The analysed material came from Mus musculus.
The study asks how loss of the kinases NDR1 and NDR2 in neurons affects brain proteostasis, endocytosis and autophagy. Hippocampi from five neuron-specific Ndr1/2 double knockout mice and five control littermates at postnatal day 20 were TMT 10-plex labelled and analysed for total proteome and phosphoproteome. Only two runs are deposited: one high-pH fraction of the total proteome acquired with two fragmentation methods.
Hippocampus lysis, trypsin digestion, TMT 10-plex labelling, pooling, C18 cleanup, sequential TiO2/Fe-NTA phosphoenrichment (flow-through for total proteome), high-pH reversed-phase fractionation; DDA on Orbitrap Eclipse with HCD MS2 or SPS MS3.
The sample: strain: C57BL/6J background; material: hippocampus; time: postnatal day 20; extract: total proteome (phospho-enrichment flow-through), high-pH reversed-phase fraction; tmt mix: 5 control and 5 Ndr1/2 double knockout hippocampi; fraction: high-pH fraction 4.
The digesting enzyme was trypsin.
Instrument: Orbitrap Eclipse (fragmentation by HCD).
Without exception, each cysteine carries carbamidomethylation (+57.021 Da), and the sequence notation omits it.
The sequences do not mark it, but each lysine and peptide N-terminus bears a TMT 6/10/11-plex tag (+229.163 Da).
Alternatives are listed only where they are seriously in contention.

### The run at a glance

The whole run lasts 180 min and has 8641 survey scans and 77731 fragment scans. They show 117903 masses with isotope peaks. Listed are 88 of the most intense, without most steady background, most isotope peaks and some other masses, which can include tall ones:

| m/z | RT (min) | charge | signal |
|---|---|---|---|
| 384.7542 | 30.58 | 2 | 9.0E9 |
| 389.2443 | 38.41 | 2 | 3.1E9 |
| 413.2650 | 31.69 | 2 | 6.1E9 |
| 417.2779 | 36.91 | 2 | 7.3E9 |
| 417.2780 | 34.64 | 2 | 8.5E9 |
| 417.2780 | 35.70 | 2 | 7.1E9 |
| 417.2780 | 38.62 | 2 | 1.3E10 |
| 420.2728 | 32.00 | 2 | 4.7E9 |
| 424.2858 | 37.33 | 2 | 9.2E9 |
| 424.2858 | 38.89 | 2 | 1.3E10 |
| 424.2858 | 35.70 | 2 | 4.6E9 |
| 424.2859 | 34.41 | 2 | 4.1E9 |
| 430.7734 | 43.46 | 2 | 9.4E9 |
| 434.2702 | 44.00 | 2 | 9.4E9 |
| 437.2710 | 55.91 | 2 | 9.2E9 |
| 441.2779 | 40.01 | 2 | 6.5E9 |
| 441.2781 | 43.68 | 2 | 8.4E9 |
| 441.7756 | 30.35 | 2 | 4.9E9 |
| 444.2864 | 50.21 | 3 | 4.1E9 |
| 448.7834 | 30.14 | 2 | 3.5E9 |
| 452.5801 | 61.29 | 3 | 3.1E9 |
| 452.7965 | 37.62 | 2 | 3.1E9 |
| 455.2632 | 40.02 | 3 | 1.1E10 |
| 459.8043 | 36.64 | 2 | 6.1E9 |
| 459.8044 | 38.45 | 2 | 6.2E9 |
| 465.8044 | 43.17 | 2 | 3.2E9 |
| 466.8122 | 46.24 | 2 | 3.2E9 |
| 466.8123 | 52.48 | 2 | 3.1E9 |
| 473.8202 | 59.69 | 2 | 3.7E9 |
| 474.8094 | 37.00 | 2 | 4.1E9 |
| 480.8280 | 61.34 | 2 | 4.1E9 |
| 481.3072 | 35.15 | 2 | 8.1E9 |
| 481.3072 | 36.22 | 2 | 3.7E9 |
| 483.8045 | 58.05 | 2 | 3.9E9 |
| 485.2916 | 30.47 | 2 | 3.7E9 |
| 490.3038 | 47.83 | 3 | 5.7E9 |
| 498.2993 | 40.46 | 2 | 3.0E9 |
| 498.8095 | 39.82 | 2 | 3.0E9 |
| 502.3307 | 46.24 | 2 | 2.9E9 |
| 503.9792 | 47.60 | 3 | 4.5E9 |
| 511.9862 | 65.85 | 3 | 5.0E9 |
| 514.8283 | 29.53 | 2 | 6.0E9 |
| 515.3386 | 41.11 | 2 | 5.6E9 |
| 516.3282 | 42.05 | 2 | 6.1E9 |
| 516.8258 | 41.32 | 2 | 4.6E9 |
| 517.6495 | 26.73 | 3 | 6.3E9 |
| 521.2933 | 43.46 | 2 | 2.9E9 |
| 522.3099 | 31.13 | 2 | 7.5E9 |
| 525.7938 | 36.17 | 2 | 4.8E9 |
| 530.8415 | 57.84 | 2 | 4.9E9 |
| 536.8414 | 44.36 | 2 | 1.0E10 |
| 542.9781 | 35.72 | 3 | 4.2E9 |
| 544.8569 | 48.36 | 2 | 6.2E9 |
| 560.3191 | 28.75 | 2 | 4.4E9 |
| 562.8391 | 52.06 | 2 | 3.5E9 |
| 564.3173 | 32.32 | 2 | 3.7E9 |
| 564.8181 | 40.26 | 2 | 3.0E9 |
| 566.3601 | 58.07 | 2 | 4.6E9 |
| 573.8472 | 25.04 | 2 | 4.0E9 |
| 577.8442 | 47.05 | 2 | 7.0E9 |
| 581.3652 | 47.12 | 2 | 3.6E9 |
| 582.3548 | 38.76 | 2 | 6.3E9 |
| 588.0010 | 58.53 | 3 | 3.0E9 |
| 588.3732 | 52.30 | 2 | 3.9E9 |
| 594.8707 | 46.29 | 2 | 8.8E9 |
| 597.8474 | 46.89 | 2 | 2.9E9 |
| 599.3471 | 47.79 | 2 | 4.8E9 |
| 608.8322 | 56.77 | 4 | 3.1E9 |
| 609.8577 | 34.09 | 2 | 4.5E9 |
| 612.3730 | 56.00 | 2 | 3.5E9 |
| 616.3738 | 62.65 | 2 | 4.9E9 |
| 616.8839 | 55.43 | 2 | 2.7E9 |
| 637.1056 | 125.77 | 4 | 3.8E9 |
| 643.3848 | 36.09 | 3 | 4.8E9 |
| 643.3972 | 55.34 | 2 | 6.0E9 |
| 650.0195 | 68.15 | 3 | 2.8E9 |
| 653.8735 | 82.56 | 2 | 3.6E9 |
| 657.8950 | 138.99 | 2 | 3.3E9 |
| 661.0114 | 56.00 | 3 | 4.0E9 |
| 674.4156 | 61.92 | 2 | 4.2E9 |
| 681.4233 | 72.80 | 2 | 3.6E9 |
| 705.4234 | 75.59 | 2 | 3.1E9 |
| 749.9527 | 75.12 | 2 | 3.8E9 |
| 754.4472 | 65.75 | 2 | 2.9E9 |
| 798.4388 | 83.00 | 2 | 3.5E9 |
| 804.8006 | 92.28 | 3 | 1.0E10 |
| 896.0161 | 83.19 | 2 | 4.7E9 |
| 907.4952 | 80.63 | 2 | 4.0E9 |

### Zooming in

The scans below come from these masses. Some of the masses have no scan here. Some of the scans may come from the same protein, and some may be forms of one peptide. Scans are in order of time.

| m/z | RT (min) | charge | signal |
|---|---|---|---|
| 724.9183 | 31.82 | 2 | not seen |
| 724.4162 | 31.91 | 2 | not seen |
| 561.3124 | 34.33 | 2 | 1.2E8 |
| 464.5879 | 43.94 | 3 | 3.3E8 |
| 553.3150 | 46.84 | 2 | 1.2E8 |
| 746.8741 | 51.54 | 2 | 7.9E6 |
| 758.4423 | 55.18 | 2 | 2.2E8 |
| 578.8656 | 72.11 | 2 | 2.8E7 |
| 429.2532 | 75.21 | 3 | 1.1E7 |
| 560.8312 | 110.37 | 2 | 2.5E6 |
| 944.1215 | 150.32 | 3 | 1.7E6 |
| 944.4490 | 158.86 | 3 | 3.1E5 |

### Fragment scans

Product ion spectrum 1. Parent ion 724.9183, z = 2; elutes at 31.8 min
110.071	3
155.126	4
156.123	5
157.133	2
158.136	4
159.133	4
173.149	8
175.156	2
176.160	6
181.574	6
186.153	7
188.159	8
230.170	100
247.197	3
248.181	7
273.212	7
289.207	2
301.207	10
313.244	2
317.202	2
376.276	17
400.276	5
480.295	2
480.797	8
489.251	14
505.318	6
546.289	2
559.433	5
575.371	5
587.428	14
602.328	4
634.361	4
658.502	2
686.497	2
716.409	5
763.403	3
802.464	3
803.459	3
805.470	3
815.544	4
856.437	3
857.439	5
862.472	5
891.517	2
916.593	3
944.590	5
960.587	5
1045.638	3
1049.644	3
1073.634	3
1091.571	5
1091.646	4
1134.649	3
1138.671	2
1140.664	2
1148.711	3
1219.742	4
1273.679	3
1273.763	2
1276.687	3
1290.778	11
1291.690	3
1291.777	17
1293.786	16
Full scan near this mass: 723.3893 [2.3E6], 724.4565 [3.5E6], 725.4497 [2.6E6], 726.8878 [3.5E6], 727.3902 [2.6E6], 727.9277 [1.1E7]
Peak identities:
y1 +K: 376.28
y3 +AQ: 575.37
y6 2+ +LRD: 480.30
b1 +S: 317.20
b3 +GD: 489.25
b6-NH3: 856.44
a1: 289.21
tag ion: 230.17
y6 2+ M+1: 480.80
b6-NH3 M+1: 857.44
Sequences that fit:
#1 SGDLRDAQK selected as M+1 - 65%
#2 anything else - 35%

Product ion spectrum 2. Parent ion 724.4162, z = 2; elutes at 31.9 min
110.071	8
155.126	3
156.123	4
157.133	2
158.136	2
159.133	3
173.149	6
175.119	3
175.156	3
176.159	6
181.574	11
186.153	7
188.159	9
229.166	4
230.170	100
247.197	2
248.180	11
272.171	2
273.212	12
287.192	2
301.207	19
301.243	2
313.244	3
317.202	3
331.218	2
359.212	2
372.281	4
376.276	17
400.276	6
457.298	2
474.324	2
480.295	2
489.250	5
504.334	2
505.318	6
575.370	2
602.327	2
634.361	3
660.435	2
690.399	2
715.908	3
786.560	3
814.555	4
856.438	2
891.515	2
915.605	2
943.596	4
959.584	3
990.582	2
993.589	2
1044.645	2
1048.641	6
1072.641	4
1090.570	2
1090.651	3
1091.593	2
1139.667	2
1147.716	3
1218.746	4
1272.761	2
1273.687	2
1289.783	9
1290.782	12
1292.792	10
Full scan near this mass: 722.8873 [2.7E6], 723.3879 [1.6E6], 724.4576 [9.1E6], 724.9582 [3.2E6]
Peak identities:
y1 +K: 376.28
y2 +Q: 504.33
y3 +A: 575.37
y4 +D: 690.40
y6 +LR: 959.58
y6 2+: 480.30
b1 +S: 317.20
b3 +GD: 489.25
b6-NH3: 856.44
prec-NH3 2+: 715.91
tag ion: 230.17
Sequences that fit:
#1 SGDLRDAQK - 90%

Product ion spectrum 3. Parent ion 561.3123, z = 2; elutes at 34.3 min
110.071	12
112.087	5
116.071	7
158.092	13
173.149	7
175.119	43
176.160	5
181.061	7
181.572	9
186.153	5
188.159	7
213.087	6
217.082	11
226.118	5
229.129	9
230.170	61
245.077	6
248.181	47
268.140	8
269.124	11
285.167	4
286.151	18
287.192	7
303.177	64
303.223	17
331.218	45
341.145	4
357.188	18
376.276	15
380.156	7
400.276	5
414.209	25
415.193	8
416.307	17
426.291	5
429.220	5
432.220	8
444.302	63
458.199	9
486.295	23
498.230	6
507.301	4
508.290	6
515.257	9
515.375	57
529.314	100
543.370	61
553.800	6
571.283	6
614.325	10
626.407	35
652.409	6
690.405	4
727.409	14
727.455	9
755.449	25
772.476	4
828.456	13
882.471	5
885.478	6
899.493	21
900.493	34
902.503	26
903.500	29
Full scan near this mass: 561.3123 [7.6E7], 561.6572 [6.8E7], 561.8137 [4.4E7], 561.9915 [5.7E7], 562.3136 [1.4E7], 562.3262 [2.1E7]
Peak identities:
y1 +R: 175.12
y2 +Q: 303.18
y3 +E: 432.22
b1 +T: 331.22
b2 +L: 444.30
b3 +V: 543.37
b4 +M(+15.99): 690.41
y1-NH3: 158.09
y2-H2O: 285.17
y2-NH3: 286.15
y3-H2O: 414.21
y3-NH3: 415.19
y4-CH4SO: 515.26
y5-CH4SO: 614.33
y6-CH4SO: 727.41
b2-H2O: 426.29
b4-CH4SO: 626.41
b5-CH4SO: 755.45
a1: 303.22
a2: 416.31
a3: 515.38
prec-CH4SO 2+: 529.31
immonium R-NH3: 112.09
tag ion: 230.17
Sequences that fit:
#1 TLVM(+15.99)EQR - 99%

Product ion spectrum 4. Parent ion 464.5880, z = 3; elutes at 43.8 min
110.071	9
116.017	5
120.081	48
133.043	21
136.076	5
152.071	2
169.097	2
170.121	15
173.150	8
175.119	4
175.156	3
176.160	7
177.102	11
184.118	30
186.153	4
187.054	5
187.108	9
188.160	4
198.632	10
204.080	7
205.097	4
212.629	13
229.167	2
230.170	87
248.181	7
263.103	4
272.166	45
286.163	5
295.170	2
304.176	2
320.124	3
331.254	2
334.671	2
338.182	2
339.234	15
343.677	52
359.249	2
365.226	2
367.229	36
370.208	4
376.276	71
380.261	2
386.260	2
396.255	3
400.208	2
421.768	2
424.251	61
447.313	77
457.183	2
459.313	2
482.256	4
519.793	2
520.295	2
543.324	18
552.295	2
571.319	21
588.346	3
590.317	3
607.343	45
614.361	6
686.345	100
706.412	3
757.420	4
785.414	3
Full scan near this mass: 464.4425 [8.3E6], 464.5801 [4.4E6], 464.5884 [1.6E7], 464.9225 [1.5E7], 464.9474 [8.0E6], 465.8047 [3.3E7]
Peak identities:
y1 +K: 376.28
y2 +A: 447.31
y3 +C: 607.34
y3 2+: 304.18
y4 +V: 706.41
b1 +H: 367.23
b1 2+: 184.12
b2 +G: 424.25
b2 2+: 212.63
b3 +F: 571.32
b3 2+: 286.16
b4 +D: 686.35
b4 2+: 343.68
b5 +V: 785.41
y1-NH3: 359.25
y3-NH3: 590.32
b4-H2O 2+: 334.67
a1: 339.23
a2: 396.26
a3: 543.32
a5: 757.42
int. GF-CO: 177.10
int. GF: 205.10
int. FD: 263.10
int. GFD: 320.12
immonium H: 110.07
immonium F: 120.08
immonium C(cam): 133.04
tag ion: 230.17
Sequences that fit:
#1 HGFDVCAK - 99%

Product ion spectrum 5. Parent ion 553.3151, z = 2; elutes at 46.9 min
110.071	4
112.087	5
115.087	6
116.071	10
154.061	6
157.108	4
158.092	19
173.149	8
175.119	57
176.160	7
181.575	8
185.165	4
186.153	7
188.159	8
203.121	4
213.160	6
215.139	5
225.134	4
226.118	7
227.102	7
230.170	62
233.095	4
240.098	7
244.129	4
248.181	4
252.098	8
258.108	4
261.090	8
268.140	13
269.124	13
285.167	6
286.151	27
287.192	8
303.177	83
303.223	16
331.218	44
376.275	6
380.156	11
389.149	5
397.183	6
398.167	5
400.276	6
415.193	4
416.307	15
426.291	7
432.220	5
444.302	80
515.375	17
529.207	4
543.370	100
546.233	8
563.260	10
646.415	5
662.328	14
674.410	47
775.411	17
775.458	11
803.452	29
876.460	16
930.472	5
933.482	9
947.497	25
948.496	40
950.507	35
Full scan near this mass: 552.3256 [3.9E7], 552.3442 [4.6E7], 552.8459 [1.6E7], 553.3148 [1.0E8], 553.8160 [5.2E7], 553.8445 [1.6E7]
Compared with scan 3, the neutral mass is about 15.99 Da lighter. Recurring here: scan 3's b1, b2, b3, y1, y2 and y3. Moved by the same mass: scan 3's b4 to 674.41.
Peak identities:
y1 +R: 175.12
y2 +Q: 303.18
y3 +E: 432.22
y4 +M: 563.26
y5 +V: 662.33
y6 +L: 775.41
b1 +T: 331.22
b2 +L: 444.30
b3 +V: 543.37
b4 +M: 674.41
b5 +E: 803.45
y1-H2O: 157.11
y1-NH3: 158.09
y2-H2O: 285.17
y2-NH3: 286.15
y3-NH3: 415.19
y4-NH3: 546.23
b2-H2O: 426.29
a1: 303.22
a2: 416.31
a3: 515.38
a4: 646.42
a5: 775.46
int. LV-CO: 185.17
int. LV: 213.16
int. ME-CO: 233.10
int. EQ-H2O: 240.10
int. EQ: 258.11
int. ME: 261.09
int. MEQ: 389.15
immonium R-NH3: 112.09
tag ion: 230.17
Sequences that fit:
#1 TLVMEQR - 99%

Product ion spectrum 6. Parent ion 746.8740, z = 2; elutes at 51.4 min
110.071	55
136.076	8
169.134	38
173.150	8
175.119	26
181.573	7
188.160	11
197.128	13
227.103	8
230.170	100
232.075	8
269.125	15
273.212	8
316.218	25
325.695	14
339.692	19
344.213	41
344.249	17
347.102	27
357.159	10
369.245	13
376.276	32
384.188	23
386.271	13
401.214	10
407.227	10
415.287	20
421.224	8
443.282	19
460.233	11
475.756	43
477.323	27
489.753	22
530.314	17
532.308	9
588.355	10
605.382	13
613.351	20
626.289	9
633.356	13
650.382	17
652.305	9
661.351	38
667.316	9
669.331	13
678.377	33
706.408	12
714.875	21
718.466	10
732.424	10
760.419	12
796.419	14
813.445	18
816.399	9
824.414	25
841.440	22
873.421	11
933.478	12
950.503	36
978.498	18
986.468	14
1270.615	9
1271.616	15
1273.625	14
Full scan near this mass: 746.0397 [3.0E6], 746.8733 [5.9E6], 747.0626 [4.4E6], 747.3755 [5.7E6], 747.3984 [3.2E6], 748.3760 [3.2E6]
Peak identities:
y1 +R: 175.12
y3 +PE: 401.21
y6 +PGN: 669.33
y7 +F: 816.40
b1 +N: 344.21
b2 +V: 443.28
b3 +S: 530.31
b5 +M(+15.99)F: 824.41
b7 +PG: 978.50
y3-NH3: 384.19
y6-NH3: 652.31
y9-CH4SO: 986.47
b4-CH4SO: 613.35
b5-CH4SO: 760.42
a1: 316.22
a2: 415.29
a5: 796.42
a7: 950.50
prec-CH4SO 2+: 714.88
int. PGN: 269.13
tag ion: 230.17
Sequences that fit:
#1 NVSM(+15.99)FPGNPER - 99%

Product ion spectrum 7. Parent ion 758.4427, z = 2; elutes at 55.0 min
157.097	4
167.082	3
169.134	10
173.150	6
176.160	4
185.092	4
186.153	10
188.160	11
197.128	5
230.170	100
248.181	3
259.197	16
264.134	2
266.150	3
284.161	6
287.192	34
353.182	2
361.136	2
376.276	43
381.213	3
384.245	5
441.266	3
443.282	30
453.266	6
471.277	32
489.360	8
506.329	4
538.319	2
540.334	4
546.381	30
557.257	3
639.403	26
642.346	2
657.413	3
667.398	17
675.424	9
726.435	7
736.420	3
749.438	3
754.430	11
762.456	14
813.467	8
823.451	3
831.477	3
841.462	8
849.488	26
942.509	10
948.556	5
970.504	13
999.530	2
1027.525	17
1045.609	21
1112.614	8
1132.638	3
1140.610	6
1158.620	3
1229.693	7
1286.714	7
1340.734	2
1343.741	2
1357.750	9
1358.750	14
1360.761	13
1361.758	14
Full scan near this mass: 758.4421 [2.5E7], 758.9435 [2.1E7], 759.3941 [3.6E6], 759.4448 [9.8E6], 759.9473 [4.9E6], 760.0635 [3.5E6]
Peak identities:
y1 +K: 376.28
y2 +I: 489.36
y3 +G: 546.38
y4 +E: 675.42
y5 +S: 762.46
y6 +S: 849.49
y7 +V: 948.56
y8 +P: 1045.61
y9 +S: 1132.64
y10 +P: 1229.69
b1 +G: 287.19
b2 +P: 384.25
b3 +S: 471.28
b5 +PV: 667.40
b6 +S: 754.43
b7 +S: 841.46
b8 +E: 970.50
b9 +G: 1027.53
b10 +I: 1140.61
y4-H2O: 657.41
y6-H2O: 831.48
b3-H2O: 453.27
b6-H2O: 736.42
b7-H2O: 823.45
a1: 259.20
a3: 443.28
a5: 639.40
a6: 726.44
a7: 813.47
a8: 942.51
a9: 999.53
a10: 1112.61
prec-H2O 2+: 749.44
int. PS-CO: 157.10
int. PS-H2O: 167.08
int. PV-CO: 169.13
int. PS: 185.09
int. PV: 197.13
int. SPV-H2O: 266.15
int. SPV: 284.16
int. SSEG: 361.14
int. PSPV: 381.21
int. PVSSEG: 557.26
tag ion: 230.17
Sequences that fit:
#1 GPSPVSSEGIK - 99%

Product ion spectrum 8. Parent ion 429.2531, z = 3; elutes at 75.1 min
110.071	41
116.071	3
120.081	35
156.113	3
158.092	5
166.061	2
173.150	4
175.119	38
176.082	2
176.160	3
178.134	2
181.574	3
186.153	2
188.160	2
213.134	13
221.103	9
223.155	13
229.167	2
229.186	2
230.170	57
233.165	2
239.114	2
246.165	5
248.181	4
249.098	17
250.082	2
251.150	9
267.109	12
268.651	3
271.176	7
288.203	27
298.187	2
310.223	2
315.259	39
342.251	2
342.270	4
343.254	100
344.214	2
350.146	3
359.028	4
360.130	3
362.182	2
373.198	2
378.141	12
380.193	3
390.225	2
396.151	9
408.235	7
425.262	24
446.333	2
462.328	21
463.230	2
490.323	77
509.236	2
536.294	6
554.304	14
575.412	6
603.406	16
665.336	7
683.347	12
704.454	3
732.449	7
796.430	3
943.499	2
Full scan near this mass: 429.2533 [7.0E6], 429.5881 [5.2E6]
Peak identities:
y1 +R: 175.12
y2 +I: 288.20
y3 +H: 425.26
y3 2+: 213.13
y4 +E: 554.30
y5 +E: 683.35
y6 +L: 796.43
y7 +F: 943.50
b1 +L: 343.25
b2 +F: 490.32
b3 +L: 603.41
b4 +E: 732.45
y1-NH3: 158.09
y2-NH3: 271.18
y3-NH3: 408.24
y4-H2O: 536.29
y4-H2O 2+: 268.65
y5-H2O: 665.34
a1: 315.26
a2: 462.33
a3: 575.41
a4: 704.45
int. HI-CO: 223.16
int. EH-CO: 239.11
int. EH-H2O: 249.10
int. HI: 251.15
int. EH: 267.11
int. EHI-H2O: 362.18
int. EEH-H2O: 378.14
int. EHI: 380.19
int. EEH: 396.15
int. LEEH: 509.24
immonium H: 110.07
immonium F: 120.08
tag ion: 230.17
Sequences that fit:
#1 LFLEEHIR - 99%

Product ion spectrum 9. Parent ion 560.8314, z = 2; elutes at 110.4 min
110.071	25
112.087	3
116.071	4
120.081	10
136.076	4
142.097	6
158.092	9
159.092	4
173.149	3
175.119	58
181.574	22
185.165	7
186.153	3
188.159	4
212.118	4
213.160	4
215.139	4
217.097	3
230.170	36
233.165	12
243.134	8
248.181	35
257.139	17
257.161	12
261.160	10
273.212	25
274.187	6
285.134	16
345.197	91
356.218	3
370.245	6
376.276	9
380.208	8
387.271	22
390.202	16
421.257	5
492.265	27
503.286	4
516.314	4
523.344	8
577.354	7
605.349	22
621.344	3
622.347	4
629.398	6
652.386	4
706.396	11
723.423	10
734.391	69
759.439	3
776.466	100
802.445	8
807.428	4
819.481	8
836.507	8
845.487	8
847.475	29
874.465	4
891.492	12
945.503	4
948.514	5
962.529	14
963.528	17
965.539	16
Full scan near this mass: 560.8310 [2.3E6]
Peak identities:
y1 +R: 175.12
y2 +V: 274.19
y3 +L: 387.27
y4 +E: 516.31
y5 +I: 629.40
y6 +F: 776.47
b1 +N(+0.98): 345.20
b2 +F: 492.27
b3 +I: 605.35
b4 +E: 734.39
b5 +L: 847.48
y1-NH3: 158.09
y2-NH3: 257.16
y3-NH3: 370.25
y6-NH3: 759.44
a3: 577.35
a4: 706.40
a5: 819.48
int. LV-CO: 185.17
int. LV: 213.16
int. IE-CO: 215.14
int. FI-CO: 233.17
int. IE: 243.13
int. FI: 261.16
int. IEL: 356.22
int. FIE: 390.20
int. FIEL: 503.29
immonium R-NH3: 112.09
immonium F: 120.08
tag ion: 230.17
Sequences that fit:
#1 N(+0.98)FIELVR - 99%

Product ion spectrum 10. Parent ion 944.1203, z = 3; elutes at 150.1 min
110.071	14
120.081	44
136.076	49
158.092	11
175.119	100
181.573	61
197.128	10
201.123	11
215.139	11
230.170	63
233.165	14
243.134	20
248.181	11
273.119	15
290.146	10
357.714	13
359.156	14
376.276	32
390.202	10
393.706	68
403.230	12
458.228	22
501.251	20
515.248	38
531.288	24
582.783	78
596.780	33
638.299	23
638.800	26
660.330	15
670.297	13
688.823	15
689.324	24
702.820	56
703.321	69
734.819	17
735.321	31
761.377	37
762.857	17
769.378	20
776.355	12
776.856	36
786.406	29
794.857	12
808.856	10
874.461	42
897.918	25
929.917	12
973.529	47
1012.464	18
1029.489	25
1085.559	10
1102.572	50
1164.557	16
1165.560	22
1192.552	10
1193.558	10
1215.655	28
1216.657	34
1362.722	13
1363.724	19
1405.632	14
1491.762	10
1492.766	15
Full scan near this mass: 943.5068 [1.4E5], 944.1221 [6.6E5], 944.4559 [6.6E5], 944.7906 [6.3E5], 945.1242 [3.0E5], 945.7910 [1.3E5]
Peak identities:
y1 +R: 175.12
y2 +D: 290.15
y3 +L: 403.23
y4 +Q: 531.29
y5 +E: 660.33
y6 +T: 761.38
y7 +L: 874.46
y8 +V: 973.53
y9 +E: 1102.57
y10 +L: 1215.66
y11 +F: 1362.72
y12 +E: 1491.76
b5: 786.41
b5 2+: 393.71
b6 2+ +E: 458.23
b7 +N: 1029.49
b7 2+: 515.25
b8 +Y: 1192.55
b8 2+: 596.78
b9 2+ +M(+15.99): 670.30
b10 2+ +E: 734.82
y1-NH3: 158.09
y2-NH3: 273.12
b5-NH3: 769.38
b7-NH3: 1012.46
a8: 1164.56
int. LT-H2O: 197.13
int. LT: 215.14
int. LE: 243.13
int. TEQ: 359.16
int. EFL: 390.20
immonium F: 120.08
immonium Y: 136.08
tag ion: 230.17
b10 2+ M+1: 735.32
a8 M+1: 1165.56
b8 M+1: 1193.56
y10 M+1: 1216.66
y11 M+1: 1363.72
y12 M+1: 1492.77
Sequences that fit:
#1 NRNGDENYM(+15.99)EFLEVLTEQLDR - 99%

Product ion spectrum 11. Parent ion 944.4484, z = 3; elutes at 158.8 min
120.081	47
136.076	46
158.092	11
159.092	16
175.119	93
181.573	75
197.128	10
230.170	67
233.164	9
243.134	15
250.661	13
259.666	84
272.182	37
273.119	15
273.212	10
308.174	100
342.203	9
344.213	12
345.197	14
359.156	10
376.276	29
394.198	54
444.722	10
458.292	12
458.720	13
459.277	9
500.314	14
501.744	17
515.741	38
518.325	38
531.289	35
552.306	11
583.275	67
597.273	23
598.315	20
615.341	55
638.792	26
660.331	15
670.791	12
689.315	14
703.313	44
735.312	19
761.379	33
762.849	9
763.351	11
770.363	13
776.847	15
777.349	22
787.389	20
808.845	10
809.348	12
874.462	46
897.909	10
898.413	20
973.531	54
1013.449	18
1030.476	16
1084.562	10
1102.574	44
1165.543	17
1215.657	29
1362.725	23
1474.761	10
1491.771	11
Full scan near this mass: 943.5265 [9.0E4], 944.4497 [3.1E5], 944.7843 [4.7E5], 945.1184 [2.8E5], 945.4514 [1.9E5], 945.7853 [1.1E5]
Against scan 10, this peptide measures about 0.98 Da heavier. Recurring here: that scan's y5, y6, y7, y8, y9, y10, y11 and y12. Shifted by that mass, divided by the ion's charge: scan 10's b5 to 787.39, b5 2+ to 394.20, b6 2+ to 458.72, b7 to 1030.48, b7 2+ to 515.74.
Peak identities:
y1 +R: 175.12
y4 +QLD: 531.29
y5 +E: 660.33
y6 +T: 761.38
y7 +L: 874.46
y8 +V: 973.53
y9 +E: 1102.57
y10 +L: 1215.66
y11 +F: 1362.73
y12 +E: 1491.77
b1 +N: 344.21
b2 +R: 500.31
b2 2+: 250.66
b3 +N(+0.98): 615.34
b3 2+: 308.17
b5 +GD: 787.39
b5 2+: 394.20
b6 2+ +E: 458.72
b7 +N: 1030.48
b7 2+: 515.74
b8 2+ +Y: 597.27
b9 2+ +M(+15.99): 670.79
b10 2+ +E: 735.31
b11 2+ +F: 808.85
y1-NH3: 158.09
y2-NH3: 273.12
y9-H2O: 1084.56
b3-NH3: 598.32
b5-NH3: 770.36
b6-H2O: 898.41
b7-NH3: 1013.45
int. LE: 243.13
int. LEV: 342.20
int. TEQ: 359.16
immonium F: 120.08
immonium Y: 136.08
tag ion: 230.17
b11 2+ M+1: 809.35
Sequences that fit:
#1 NRN(+0.98)GDENYM(+15.99)EFLEVLTEQLDR - 99%

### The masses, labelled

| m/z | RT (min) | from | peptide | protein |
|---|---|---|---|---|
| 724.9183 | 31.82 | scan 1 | SGDLRDAQK selected as M+1 (uncertain) | Slc12a5 (or a close relative), if the peptide is right |
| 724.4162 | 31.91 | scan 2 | SGDLRDAQK | Slc12a5 (or a close relative) |
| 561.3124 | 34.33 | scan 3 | TLVM(+15.99)EQR | Slc12a5 |
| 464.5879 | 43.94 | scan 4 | HGFDVCAK | Slc12a5 |
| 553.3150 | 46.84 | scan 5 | TLVMEQR | Slc12a5 |
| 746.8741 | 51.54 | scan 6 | NVSM(+15.99)FPGNPER | Slc12a5 |
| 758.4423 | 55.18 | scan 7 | GPSPVSSEGIK | Slc12a5 |
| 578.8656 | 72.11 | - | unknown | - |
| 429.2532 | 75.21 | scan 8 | LFLEEHIR | Fam81a |
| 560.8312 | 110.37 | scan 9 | N(+0.98)FIELVR | Slc12a5 |
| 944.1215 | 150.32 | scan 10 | NRNGDENYM(+15.99)EFLEVLTEQLDR | Slc12a5 |
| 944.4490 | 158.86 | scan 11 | NRN(+0.98)GDENYM(+15.99)EFLEVLTEQLDR | Slc12a5 |

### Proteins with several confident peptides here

- Scans 2, 3, 4, 5, 6, 7, 9, 10 and 11: 7 peptides of Solute carrier family 12 member 5 (Slc12a5, Q91V14). These scans cover residues 320-327, 444-452, 813-819, 833-843, 929-935, 1042-1052 and 1102-1122 of its 1138 residues. 1 of the peptides could also come from a close relative. Scan 1 may belong here too.